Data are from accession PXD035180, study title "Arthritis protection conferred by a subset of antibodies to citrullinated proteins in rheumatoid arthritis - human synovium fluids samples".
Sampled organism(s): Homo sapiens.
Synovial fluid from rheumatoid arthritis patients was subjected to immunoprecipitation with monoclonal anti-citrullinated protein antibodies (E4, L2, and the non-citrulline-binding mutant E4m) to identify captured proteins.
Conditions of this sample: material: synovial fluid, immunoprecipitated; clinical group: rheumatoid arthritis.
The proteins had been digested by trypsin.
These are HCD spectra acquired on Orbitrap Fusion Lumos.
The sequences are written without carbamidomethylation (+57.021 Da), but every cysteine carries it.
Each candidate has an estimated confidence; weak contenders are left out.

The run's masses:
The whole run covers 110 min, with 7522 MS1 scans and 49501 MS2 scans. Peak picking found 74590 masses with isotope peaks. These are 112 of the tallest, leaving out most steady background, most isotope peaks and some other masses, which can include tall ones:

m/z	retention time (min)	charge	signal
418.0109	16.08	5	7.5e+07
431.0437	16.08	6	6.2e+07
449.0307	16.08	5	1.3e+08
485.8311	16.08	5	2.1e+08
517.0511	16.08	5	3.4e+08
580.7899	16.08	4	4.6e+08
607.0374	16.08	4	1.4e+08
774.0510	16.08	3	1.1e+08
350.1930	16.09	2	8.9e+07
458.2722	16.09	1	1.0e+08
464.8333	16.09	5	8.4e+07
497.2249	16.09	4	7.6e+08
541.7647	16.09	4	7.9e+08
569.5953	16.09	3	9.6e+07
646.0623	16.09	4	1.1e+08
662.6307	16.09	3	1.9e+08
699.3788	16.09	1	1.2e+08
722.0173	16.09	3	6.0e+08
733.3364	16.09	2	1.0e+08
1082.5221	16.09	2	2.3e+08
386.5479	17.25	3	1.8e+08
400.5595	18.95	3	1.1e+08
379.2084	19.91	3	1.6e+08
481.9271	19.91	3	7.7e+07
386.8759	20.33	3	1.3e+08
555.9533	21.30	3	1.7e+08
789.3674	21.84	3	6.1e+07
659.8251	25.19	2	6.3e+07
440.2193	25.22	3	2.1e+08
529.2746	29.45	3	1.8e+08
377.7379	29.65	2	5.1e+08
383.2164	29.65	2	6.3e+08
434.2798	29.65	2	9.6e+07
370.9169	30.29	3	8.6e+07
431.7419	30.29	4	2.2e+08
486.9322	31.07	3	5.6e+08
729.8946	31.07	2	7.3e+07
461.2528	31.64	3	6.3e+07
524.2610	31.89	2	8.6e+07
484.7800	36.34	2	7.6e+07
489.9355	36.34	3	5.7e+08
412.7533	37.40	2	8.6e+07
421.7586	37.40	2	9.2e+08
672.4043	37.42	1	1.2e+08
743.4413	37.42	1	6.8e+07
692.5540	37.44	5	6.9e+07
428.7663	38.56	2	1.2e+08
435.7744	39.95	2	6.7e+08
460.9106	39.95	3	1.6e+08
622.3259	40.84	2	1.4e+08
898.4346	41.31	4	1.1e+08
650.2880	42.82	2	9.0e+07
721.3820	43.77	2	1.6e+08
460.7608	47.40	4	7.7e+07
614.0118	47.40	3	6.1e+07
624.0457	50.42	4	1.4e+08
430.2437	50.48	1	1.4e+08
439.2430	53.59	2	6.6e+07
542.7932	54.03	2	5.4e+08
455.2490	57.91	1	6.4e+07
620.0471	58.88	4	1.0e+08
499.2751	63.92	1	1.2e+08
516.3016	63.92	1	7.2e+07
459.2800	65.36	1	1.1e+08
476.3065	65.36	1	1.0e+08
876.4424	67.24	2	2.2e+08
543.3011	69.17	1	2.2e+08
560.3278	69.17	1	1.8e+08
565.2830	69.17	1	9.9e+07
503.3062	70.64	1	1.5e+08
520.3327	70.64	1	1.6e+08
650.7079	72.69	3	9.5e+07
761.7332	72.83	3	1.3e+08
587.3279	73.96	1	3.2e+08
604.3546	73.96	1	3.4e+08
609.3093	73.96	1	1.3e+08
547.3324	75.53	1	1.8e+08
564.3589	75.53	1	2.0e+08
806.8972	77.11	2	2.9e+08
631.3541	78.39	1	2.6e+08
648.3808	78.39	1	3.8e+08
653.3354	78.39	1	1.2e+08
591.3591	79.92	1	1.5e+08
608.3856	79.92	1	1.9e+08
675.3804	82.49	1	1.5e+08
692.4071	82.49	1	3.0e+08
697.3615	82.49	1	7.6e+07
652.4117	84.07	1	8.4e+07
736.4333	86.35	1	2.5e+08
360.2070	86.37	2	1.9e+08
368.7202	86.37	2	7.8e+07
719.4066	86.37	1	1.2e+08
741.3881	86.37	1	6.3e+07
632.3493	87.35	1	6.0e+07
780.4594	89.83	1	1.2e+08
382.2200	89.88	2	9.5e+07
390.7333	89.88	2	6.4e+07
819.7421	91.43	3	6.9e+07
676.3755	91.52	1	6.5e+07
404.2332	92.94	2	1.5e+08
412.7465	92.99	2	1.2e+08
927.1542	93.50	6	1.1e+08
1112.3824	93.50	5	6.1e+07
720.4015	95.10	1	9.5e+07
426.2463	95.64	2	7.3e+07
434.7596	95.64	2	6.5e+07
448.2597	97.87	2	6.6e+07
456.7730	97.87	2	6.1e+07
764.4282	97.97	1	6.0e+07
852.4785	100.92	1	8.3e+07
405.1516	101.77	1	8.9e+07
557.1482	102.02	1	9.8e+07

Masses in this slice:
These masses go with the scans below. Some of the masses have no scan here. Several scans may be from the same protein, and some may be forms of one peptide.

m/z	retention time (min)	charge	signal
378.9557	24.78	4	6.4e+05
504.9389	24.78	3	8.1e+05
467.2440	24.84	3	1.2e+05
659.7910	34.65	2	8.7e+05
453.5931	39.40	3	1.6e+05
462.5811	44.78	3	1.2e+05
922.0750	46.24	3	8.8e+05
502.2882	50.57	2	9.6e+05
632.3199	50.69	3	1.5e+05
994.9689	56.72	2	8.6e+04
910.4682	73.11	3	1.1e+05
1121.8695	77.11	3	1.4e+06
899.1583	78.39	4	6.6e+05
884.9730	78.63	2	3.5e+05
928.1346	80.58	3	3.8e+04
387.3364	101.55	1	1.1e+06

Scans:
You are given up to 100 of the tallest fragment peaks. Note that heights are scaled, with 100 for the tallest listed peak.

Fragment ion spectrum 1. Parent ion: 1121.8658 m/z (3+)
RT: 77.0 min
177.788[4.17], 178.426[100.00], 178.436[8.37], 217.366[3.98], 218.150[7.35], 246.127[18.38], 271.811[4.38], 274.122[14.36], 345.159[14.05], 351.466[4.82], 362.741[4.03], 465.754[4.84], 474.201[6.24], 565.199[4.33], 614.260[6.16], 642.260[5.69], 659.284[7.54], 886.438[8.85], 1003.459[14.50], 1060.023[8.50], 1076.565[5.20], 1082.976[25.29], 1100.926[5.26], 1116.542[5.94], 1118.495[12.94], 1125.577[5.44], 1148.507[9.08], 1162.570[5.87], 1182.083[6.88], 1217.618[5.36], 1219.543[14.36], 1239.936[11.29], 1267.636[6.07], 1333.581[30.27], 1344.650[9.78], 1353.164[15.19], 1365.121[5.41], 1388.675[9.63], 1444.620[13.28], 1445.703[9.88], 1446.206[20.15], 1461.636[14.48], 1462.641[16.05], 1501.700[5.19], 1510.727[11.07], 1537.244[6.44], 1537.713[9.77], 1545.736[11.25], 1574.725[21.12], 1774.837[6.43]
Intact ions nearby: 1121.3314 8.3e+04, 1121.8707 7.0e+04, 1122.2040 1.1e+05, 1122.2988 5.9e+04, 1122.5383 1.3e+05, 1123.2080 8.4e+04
Peptide: CLAENAGDVAFVKDVTVLQNTDGNNNEAWAK - very high
Explained peaks: 218.150 is y2, 246.127 is a2, 274.122 is b2, 345.159 is b3, 474.201 is b4, 642.260 is b6-NH3, 659.284 is b6, 886.438 is b17-H2O²⁺, 1003.459 is y9, 1118.495 is y10, 1148.507 is b11, 1182.083 is y21²⁺, 1217.618 is y22²⁺, 1219.543 is y11, 1333.581 is y12, 1344.650 is y25-NH3²⁺, 1353.164 is y25²⁺, 1388.675 is y26²⁺, 1444.620 is y13-NH3, 1445.703 is y27²⁺, 1446.206 is y27²⁺ iso1, 1461.636 is y13, 1462.641 is y13 iso1, 1501.700 is y28-NH3²⁺, 1537.244 is y29-NH3²⁺, 1545.736 is y29²⁺, 1574.725 is y14, 1774.837 is y16

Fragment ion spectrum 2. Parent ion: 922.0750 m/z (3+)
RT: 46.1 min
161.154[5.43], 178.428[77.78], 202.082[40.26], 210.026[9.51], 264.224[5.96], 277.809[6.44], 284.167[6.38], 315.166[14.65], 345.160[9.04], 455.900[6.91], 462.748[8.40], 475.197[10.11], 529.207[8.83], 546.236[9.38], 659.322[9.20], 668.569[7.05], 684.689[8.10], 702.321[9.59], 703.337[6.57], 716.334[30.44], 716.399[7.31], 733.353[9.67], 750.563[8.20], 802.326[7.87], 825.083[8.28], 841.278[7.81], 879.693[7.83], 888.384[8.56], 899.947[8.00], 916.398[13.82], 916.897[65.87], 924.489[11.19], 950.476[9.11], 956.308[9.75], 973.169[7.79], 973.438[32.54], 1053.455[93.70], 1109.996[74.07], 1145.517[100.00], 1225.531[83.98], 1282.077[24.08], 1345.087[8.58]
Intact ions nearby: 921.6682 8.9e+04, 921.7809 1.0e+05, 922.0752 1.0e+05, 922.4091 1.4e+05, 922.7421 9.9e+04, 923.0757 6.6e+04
Peptide: SNLCALCIGDEQGENKCVPNSNER - high
Explained peaks: 202.082 is b2, 315.166 is b3, 345.160 is int. LCA, 475.197 is b4, 529.207 is b5-NH3, 546.236 is b5, 659.322 is b6, 702.321 is y12²⁺, 716.334 is y6, 802.326 is b7-NH3, 888.384 is y15²⁺, 916.398 is precursor-NH3³⁺, 916.897 is y16²⁺, 973.438 is y17²⁺, 1053.455 is y18²⁺, 1109.996 is y19²⁺, 1145.517 is y20²⁺, 1225.531 is y21²⁺, 1282.077 is y22²⁺

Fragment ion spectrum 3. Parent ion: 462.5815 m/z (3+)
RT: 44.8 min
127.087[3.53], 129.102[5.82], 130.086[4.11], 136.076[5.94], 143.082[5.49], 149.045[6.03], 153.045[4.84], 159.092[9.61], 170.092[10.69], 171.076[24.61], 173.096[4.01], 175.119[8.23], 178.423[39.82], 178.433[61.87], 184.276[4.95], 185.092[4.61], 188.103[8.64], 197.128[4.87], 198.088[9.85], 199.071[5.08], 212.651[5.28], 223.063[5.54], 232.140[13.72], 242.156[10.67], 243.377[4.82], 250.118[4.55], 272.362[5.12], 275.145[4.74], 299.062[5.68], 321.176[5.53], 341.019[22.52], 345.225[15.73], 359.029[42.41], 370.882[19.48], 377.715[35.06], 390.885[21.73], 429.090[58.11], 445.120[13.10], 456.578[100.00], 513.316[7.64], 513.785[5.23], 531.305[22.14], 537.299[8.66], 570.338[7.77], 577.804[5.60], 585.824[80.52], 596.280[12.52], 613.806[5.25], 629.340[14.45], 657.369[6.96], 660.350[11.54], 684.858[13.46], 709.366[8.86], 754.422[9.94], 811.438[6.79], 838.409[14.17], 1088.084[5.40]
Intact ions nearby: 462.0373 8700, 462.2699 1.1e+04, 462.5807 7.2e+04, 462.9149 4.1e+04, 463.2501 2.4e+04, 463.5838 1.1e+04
Peptide: QSPSRGLEWLGR - very high
Explained peaks: 159.092 is imm(W), 175.119 is y1, 185.092 is int. SP, 188.103 is a2, 198.088 is b2-H2O, 199.071 is b2-NH3, 232.140 is y2, 345.225 is y3, 390.885 is y10³⁺, 456.578 is precursor-H2O³⁺, 531.305 is y4, 537.299 is y9²⁺, 577.804 is b10²⁺, 585.824 is y10²⁺, 596.280 is b6-NH3, 629.340 is y11²⁺, 660.350 is y5, 709.366 is b7-NH3, 838.409 is b8-NH3

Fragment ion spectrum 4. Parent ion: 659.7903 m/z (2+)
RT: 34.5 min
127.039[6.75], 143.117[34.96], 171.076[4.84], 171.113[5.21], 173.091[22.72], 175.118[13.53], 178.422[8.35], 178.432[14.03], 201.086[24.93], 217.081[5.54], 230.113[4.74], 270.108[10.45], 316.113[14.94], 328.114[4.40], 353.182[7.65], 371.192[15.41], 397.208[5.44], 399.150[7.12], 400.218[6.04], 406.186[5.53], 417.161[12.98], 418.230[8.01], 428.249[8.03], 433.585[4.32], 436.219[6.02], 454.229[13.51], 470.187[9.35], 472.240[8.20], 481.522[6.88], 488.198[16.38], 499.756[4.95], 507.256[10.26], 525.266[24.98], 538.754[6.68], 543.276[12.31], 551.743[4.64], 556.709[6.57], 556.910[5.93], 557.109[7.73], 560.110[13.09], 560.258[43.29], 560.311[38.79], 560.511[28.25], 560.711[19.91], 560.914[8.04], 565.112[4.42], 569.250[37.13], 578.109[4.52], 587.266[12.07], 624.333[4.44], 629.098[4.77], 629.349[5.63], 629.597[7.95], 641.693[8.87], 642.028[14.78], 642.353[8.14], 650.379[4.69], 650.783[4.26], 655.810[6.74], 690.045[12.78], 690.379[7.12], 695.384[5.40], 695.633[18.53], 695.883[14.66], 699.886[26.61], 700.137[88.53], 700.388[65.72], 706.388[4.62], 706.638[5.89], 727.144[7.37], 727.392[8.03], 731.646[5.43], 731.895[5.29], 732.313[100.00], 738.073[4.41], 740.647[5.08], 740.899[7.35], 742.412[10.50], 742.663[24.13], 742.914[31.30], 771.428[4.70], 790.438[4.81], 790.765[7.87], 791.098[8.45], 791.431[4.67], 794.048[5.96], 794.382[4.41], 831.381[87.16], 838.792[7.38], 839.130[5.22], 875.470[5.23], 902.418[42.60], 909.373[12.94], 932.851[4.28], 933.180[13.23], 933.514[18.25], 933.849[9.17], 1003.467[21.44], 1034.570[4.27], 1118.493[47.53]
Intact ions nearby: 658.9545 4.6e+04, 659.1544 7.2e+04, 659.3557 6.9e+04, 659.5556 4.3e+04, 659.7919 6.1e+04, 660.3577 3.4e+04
Peptide: AEDTAVYYCAR - very high
Explained peaks: 173.091 is a2, 175.118 is y1, 201.086 is b2, 316.113 is b3, 399.150 is b4-H2O, 406.186 is y3, 417.161 is b4, 470.187 is b5-H2O, 488.198 is b5, 569.250 is y4, 587.266 is b6, 650.783 is precursor-H2O²⁺, 732.313 is y5, 831.381 is y6, 902.418 is y7, 1003.467 is y8, 1118.493 is y9

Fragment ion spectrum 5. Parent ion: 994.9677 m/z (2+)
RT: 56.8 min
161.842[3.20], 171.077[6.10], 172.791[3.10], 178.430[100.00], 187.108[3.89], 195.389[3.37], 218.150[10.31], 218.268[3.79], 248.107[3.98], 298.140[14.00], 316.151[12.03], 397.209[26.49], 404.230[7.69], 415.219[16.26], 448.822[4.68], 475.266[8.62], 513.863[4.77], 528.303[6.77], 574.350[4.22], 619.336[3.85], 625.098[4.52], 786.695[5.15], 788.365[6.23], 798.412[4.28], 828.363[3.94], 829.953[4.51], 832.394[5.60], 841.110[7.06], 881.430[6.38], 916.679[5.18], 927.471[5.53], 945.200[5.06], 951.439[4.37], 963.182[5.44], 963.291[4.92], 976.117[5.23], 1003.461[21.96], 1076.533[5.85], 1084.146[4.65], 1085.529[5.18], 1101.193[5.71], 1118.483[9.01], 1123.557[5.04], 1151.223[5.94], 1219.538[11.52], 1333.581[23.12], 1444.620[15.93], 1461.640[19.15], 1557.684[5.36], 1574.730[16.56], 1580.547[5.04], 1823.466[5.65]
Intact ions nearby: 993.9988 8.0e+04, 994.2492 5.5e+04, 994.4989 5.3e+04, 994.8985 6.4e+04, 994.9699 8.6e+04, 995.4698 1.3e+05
Against scan 1, this peptide measures about 1374.65 Da lighter. Shared peaks include that scan's y2, y9, y10, y11, y12, y13 and y14.
Peptide: DVTVLQNTDGNNNEAWAK - very high
Explained peaks: 187.108 is a2, 218.150 is y2, 298.140 is b3-H2O, 316.151 is b3, 397.209 is b4-H2O, 404.230 is y3, 415.219 is b4, 475.266 is y4, 528.303 is b5, 832.394 is y7, 1003.461 is y9, 1118.483 is y10, 1219.538 is y11, 1333.581 is y12, 1444.620 is y13-NH3, 1461.640 is y13, 1557.684 is y14-NH3, 1574.730 is y14

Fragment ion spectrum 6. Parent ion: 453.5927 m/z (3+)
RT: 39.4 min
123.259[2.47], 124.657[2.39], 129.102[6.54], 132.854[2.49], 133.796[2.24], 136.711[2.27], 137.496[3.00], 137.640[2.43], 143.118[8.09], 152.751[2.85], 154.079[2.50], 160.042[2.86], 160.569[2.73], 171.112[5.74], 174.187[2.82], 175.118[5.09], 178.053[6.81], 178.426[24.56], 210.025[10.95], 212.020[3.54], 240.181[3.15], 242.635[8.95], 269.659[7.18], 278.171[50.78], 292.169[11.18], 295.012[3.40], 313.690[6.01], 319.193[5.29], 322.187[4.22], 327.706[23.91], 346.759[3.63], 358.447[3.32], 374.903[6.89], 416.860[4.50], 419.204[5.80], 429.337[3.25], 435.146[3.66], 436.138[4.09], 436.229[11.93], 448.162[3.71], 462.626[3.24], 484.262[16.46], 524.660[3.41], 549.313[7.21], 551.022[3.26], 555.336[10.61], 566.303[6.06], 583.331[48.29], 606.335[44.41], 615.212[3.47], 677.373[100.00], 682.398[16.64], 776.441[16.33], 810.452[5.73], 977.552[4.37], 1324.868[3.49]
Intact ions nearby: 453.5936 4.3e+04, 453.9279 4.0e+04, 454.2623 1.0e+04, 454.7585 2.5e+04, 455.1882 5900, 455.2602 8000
Peptide: AQRQVVAGLNFR - very high
Explained peaks: 143.118 is int. VA-CO, 171.112 is int. VA, 175.118 is y1, 242.635 is b4²⁺, 292.169 is b5²⁺, 322.187 is y2, 419.204 is y3-NH3, 436.229 is y3, 484.262 is b4, 549.313 is y4, 555.336 is a5, 566.303 is b5-NH3, 583.331 is b5, 606.335 is y5, 677.373 is y6, 682.398 is b6, 776.441 is y7, 810.452 is b8

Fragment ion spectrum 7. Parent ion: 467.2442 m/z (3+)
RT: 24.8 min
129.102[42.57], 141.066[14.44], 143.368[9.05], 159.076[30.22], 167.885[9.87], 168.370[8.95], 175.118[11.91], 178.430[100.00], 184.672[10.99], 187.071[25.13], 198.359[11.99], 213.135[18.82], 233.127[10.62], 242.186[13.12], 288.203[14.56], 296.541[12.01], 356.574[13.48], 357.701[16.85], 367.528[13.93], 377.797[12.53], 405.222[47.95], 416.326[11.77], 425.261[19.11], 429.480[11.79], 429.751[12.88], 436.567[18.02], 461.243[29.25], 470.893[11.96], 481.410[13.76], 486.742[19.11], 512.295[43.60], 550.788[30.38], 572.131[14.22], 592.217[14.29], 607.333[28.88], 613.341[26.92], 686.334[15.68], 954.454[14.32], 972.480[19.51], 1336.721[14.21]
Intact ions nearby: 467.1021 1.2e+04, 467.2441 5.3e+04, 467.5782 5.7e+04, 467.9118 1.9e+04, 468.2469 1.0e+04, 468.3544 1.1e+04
Peptide: GEIKEETTSHLR - very high
Explained peaks: 159.076 is a2, 175.118 is y1, 187.071 is b2, 213.135 is y3²⁺, 242.186 is int. IK, 288.203 is y2, 357.701 is y6²⁺, 367.528 is y9³⁺, 405.222 is y10³⁺, 425.261 is y3, 461.243 is precursor-H2O³⁺, 486.742 is y8²⁺, 512.295 is y4, 550.788 is y9²⁺, 607.333 is y10²⁺, 613.341 is y5, 686.334 is b6, 954.454 is y8-H2O, 972.480 is y8

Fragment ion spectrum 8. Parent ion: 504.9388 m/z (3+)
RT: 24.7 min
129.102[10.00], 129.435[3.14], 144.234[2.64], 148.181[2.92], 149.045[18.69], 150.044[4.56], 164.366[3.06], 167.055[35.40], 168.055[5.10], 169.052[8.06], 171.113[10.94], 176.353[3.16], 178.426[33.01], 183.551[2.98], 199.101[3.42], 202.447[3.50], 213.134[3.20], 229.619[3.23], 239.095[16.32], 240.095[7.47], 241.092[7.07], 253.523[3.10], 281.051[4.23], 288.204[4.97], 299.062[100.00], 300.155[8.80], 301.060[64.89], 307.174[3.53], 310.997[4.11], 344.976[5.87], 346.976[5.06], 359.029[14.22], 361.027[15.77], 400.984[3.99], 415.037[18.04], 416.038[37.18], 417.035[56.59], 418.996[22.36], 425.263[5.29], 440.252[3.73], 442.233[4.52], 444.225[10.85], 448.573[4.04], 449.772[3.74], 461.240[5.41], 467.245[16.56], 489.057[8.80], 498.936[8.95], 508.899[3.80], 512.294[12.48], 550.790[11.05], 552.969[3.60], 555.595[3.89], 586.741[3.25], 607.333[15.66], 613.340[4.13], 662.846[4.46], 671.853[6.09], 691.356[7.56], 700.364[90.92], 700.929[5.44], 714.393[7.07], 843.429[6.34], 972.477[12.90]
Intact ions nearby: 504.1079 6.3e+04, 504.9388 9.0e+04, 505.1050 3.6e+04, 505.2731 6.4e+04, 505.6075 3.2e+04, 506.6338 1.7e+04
Against scan 7, the neutral mass is about 113.08 Da heavier. Recurring here: scan 7's y2, y3, y3²⁺, y4, y5, y8, y9²⁺ and y10²⁺. Shifted by that mass: that scan's b2 to 300.155 (b3 here).
Peptide: IGEIKEETTSHLR - very high
Explained peaks: 171.113 is b2, 213.134 is y3²⁺, 288.204 is y2, 300.155 is b3, 307.174 is y5²⁺, 425.263 is y3, 467.245 is y12³⁺, 498.936 is precursor-H2O³⁺, 512.294 is y4, 550.790 is y9²⁺, 607.333 is y10²⁺, 613.340 is y5, 662.846 is y11-H2O²⁺, 671.853 is y11²⁺, 691.356 is y12-H2O²⁺, 700.364 is y12²⁺, 714.393 is y6, 843.429 is y7, 972.477 is y8

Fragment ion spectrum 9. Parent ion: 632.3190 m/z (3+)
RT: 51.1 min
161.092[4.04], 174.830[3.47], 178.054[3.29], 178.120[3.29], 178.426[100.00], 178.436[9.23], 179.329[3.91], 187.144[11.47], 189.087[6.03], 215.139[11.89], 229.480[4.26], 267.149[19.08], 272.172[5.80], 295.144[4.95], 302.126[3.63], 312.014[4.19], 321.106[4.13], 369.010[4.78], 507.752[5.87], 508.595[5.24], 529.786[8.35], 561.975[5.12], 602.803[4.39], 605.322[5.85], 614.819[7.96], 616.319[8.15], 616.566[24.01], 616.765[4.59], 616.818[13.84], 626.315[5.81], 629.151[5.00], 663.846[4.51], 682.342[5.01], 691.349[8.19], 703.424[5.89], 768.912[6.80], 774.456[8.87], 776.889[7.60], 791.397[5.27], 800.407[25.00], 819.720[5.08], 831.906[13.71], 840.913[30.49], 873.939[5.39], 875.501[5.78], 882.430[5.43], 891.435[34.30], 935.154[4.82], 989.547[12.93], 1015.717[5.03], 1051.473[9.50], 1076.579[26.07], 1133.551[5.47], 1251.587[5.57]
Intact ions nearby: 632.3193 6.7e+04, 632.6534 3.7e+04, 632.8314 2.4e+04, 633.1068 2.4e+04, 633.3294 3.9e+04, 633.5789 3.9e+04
Peptide: ITEATKTVGSDTFYSFK - high
Explained peaks: 187.144 is a2, 215.139 is b2, 602.803 is b12²⁺, 626.315 is precursor-H2O³⁺, 691.349 is y5, 831.906 is y15-H2O²⁺, 840.913 is y15²⁺, 882.430 is y16-H2O²⁺, 891.435 is y16²⁺, 1051.473 is y9, 1251.587 is y11

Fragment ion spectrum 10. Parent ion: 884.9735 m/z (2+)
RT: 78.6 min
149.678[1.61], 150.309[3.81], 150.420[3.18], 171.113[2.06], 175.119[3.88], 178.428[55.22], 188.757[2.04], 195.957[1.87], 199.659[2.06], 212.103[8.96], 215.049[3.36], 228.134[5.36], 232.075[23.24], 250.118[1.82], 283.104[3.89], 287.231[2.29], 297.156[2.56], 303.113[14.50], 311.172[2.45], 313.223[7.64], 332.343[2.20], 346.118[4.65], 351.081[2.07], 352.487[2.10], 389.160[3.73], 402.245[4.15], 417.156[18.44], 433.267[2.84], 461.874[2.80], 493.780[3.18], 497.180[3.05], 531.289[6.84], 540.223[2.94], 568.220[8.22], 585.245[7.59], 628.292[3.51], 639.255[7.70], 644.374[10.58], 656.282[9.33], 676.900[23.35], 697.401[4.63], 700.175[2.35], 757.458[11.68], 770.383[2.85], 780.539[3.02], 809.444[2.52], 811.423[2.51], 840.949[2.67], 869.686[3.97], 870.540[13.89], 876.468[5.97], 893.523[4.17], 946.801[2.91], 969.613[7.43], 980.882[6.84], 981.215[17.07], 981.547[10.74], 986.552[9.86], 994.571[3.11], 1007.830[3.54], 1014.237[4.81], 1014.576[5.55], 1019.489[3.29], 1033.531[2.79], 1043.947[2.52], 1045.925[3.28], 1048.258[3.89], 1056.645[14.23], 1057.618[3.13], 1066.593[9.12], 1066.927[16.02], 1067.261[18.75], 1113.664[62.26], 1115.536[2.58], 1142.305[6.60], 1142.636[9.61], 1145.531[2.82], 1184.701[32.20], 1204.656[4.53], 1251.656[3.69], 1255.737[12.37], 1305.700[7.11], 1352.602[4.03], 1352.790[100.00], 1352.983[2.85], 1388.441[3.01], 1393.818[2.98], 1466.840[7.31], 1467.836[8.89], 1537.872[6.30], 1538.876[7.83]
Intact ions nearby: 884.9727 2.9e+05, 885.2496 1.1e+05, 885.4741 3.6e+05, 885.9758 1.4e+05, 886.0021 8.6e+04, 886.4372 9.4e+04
Peptide: ACANPAAGSVILLENLR - very high
Explained peaks: 175.119 is y1, 212.103 is int. NP, 228.134 is int. NL, 232.075 is b2, 297.156 is int. PAAG, 303.113 is b3, 346.118 is int. CAN, 389.160 is a4, 402.245 is y3, 417.156 is b4, 497.180 is b5-NH3, 531.289 is y4, 568.220 is b6-NH3, 585.245 is b6, 628.292 is a7, 639.255 is b7-NH3, 644.374 is y5, 656.282 is b7, 676.900 is y13²⁺, 757.458 is y6, 840.949 is y16-NH3²⁺, 870.540 is y7, 876.468 is precursor-NH3²⁺, 969.613 is y8, 1056.645 is y9, 1113.664 is y10, 1184.701 is y11, 1255.737 is y12, 1352.790 is y13, 1466.840 is y14, 1467.836 is y14 iso1, 1537.872 is y15, 1538.876 is y15 iso1

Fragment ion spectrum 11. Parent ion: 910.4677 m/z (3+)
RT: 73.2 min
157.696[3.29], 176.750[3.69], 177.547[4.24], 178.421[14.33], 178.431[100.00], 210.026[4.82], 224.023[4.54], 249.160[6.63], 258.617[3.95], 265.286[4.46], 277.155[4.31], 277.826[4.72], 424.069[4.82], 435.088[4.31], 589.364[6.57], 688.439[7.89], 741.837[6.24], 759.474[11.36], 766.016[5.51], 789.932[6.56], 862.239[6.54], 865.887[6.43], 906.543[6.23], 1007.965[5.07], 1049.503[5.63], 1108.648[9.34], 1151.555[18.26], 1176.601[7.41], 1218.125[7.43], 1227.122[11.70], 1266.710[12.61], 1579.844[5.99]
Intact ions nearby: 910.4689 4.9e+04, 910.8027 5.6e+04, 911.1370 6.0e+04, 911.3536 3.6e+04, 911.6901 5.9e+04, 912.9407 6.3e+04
Peptide: YLTWASRQEPSQGTTTYAVTSILR - low
Explained peaks: 249.160 is a2, 277.155 is b2, 589.364 is y5, 688.439 is y6, 759.474 is y7, 1176.601 is y21²⁺, 1218.125 is y22-H2O²⁺, 1227.122 is y22²⁺

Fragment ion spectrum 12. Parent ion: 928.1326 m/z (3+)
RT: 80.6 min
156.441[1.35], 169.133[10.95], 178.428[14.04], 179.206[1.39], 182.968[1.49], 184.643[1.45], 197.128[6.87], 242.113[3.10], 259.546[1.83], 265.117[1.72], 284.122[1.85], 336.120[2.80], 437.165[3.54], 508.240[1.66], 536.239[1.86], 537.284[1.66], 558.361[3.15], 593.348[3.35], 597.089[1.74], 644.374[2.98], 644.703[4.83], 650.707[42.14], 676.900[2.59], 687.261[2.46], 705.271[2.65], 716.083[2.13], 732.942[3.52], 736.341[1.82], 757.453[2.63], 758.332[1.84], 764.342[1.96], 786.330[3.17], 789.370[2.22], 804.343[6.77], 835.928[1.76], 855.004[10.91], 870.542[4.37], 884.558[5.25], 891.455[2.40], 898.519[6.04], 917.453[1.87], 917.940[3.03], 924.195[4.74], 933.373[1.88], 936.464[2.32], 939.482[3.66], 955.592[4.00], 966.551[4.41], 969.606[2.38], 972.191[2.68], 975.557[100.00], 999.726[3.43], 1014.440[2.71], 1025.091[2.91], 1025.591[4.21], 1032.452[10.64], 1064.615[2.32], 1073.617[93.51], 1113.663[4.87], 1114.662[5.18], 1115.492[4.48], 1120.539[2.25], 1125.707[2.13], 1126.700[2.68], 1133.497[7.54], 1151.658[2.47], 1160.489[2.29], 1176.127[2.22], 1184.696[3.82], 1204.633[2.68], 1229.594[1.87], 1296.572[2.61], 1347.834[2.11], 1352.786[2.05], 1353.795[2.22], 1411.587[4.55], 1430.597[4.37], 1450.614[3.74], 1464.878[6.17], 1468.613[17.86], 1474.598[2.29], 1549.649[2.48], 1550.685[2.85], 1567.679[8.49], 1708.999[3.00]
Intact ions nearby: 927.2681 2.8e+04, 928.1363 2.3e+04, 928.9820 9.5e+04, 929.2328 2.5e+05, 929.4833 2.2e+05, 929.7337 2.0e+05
Relative to scan 10, the neutral mass is about 1013.44 Da heavier. The peaks in common include that scan's y5, y6, y7, y8, y10, y11, y13 and y13²⁺. Moved by the same mass: scan 10's b4 to 1430.597 (b13 here).
Peptide: DCVGPEVEKACANPAAGSVILLENLR - high
Explained peaks: 644.374 is y5, 676.900 is y13²⁺, 757.453 is y6, 764.342 is b14²⁺, 870.542 is y7, 969.606 is y8, 1014.440 is b9, 1113.663 is y10, 1114.662 is y10 iso1, 1176.127 is y22²⁺, 1184.696 is y11, 1204.633 is y23²⁺, 1352.786 is y13, 1353.795 is y13 iso1, 1430.597 is b13
Another precursor seems to contribute: EEGPYEVEVTYDGVPVPGSPFPLEAVAPTKPSKVK, 4+, precursor 928.98. Ions: 558.361 is y5, 705.271 is b6, 804.343 is b7, 884.558 is y8, 955.592 is y9, 1032.452 is b9, 1133.497 is b10, 1411.587 is b12, 1464.878 is y14, 1468.613 is b13, 1567.679 is b14, 1708.999 is y16

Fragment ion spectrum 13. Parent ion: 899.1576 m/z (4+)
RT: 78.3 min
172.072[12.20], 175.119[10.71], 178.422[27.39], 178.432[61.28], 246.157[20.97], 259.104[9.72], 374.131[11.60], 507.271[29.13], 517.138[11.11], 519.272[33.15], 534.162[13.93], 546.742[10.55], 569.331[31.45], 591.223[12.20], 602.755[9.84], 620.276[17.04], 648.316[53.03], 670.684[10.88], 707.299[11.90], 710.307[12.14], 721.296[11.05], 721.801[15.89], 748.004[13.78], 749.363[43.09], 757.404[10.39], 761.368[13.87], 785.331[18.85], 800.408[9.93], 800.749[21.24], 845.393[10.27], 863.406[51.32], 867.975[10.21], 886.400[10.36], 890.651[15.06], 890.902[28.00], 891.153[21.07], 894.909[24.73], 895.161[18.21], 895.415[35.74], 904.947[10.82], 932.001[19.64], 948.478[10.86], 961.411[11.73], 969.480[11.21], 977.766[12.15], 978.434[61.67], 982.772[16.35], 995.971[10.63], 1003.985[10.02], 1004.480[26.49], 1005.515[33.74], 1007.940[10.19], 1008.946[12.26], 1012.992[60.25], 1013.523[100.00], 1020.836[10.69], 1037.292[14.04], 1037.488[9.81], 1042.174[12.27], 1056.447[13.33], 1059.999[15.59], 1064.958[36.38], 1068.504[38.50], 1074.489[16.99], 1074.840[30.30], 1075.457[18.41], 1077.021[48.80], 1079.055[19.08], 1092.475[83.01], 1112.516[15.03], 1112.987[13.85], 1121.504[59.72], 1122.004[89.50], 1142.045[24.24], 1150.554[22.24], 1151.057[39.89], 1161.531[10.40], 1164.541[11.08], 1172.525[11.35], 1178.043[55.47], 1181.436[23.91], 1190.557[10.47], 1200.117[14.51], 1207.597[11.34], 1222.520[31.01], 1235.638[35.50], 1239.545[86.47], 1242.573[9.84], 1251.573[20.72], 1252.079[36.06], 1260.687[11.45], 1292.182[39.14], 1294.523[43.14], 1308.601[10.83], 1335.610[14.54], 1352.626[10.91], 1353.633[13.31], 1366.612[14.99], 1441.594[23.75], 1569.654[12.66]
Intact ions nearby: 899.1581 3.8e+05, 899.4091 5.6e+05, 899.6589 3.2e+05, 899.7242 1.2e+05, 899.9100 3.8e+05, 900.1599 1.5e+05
Peptide: NGSDCPDKFCLFQSETKNLLFNDNTECLAR - very high
Explained peaks: 172.072 is b2, 175.119 is y1, 246.157 is y2, 259.104 is b3, 374.131 is b4, 517.138 is b5-NH3, 519.272 is y4, 534.162 is b5, 546.742 is y9²⁺, 591.223 is b10²⁺, 620.276 is y10²⁺, 648.316 is y5, 710.307 is b18³⁺, 721.296 is b12²⁺, 721.801 is b12²⁺ iso1, 748.004 is b19³⁺, 749.363 is y6, 761.368 is int. PDKFCL, 785.331 is b13²⁺, 845.393 is y7-H2O, 863.406 is y7, 894.909 is precursor-NH3⁴⁺, 895.161 is precursor-NH3⁴⁺ iso1, 895.415 is precursor-NH3⁴⁺ iso2, 904.947 is y15²⁺, 961.411 is y8-NH3, 969.480 is y16²⁺, 978.434 is y8, 982.772 is b25³⁺, 1003.985 is y17-H2O²⁺, 1004.480 is y17-NH3²⁺, 1007.940 is b17²⁺, 1012.992 is y17²⁺, 1056.447 is b18-NH3²⁺, 1064.958 is b18²⁺, 1068.504 is y18-NH3²⁺, 1075.457 is y9-NH3, 1077.021 is y18²⁺, 1092.475 is y9, 1112.516 is y27³⁺, 1112.987 is b19-NH3²⁺, 1121.504 is b19²⁺, 1122.004 is b19²⁺ iso1, 1142.045 is y19-NH3²⁺, 1150.554 is y19²⁺, 1151.057 is y19²⁺ iso1, 1178.043 is b20²⁺, 1181.436 is b10, 1222.520 is y10-NH3, 1239.545 is y10, 1242.573 is b21-H2O²⁺, 1251.573 is b21²⁺, 1252.079 is b21²⁺ iso1, 1294.523 is b11, 1308.601 is b22²⁺, 1335.610 is y11-NH3, 1352.626 is y11, 1353.633 is y11 iso1, 1441.594 is b12, 1569.654 is b13

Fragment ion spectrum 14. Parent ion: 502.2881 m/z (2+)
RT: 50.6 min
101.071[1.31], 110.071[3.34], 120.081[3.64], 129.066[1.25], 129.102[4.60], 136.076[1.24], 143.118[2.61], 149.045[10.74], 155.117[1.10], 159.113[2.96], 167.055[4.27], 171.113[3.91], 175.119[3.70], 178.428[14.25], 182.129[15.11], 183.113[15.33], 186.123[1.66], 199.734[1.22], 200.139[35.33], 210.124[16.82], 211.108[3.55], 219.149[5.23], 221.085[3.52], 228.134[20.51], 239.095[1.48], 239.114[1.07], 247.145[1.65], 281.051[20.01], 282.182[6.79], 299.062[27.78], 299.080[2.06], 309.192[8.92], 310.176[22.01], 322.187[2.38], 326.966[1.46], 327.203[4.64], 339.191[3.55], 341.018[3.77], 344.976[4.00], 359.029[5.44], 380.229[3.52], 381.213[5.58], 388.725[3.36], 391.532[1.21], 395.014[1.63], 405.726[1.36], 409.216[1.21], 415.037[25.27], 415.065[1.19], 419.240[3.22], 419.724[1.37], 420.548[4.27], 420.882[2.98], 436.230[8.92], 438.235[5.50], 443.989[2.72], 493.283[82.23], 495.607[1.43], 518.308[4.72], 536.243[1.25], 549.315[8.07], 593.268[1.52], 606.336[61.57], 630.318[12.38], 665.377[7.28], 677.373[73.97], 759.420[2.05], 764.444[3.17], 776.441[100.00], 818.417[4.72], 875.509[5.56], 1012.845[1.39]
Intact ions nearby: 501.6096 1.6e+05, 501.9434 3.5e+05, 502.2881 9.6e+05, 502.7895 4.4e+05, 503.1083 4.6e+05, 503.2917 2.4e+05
Compared with scan 6, the neutral mass is about 355.19 Da lighter. The peaks in common include scan 6's y1, y2, y3, y4, y5, y6 and y7. Moved by the same mass: scan 6's b5 to 228.134 (b2 here), b6 to 327.203 (b3 here).
Peptide: QVVAGLNFR - very high
Explained peaks: 101.071 is a1, 120.081 is imm(F), 129.066 is int. AG, 143.118 is int. VA-CO, 171.113 is int. VA, 175.119 is y1, 200.139 is a2, 210.124 is b2-H2O, 211.108 is b2-NH3, 228.134 is b2, 309.192 is b3-H2O, 310.176 is b3-NH3, 322.187 is y2, 327.203 is b3, 339.191 is y6²⁺, 380.229 is b4-H2O, 381.213 is b4-NH3, 388.725 is y7²⁺, 436.230 is y3, 438.235 is b5-NH3, 493.283 is precursor-H2O²⁺, 549.315 is y4, 606.336 is y5, 677.373 is y6, 759.420 is y7-NH3, 776.441 is y7, 875.509 is y8

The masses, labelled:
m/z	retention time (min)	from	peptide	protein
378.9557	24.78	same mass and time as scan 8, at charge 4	IGEIKEETTSHLR	a variant or close relative of KNG1
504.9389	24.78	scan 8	IGEIKEETTSHLR	a variant or close relative of KNG1
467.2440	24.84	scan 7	GEIKEETTSHLR	a variant or close relative of KNG1
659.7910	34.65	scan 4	AEDTAVYYCAR	Immunoglobulin alpha-2 heavy chain (P0DOX2) (or a close relative)
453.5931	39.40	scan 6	AQRQVVAGLNFR	KNG1
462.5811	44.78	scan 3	QSPSRGLEWLGR	IGHV6-1
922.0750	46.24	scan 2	SNLCALCIGDEQGENKCVPNSNER	LTF
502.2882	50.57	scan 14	QVVAGLNFR	KNG1
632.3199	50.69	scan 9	ITEATKTVGSDTFYSFK	KNG1
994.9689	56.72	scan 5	DVTVLQNTDGNNNEAWAK	LTF
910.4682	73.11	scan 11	YLTWASRQEPSQGTTTYAVTSILR (uncertain)	Immunoglobulin alpha-2 heavy chain (P0DOX2) (or a close relative), if the peptide is right
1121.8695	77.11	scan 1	CLAENAGDVAFVKDVTVLQNTDGNNNEAWAK	LTF
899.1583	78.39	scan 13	NGSDCPDKFCLFQSETKNLLFNDNTECLAR	LTF
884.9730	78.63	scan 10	ACANPAAGSVILLENLR	PGK1
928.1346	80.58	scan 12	DCVGPEVEKACANPAAGSVILLENLR	PGK1
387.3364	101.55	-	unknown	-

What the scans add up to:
- Scans 1, 2, 5 and 13: 4 peptides of Lactotransferrin (LTF, P02788). These scans cover residues 520-543, 553-583 and 642-671 of its 710 residues.
- Scans 6, 7, 8, 9 and 14: 5 peptides of Kininogen-1 (KNG1, P01042) or of its close relatives.
- Scans 10 and 12: 2 peptides of Phosphoglycerate kinase 1 (PGK1, P00558). These scans cover residues 98-123 of its 417 residues.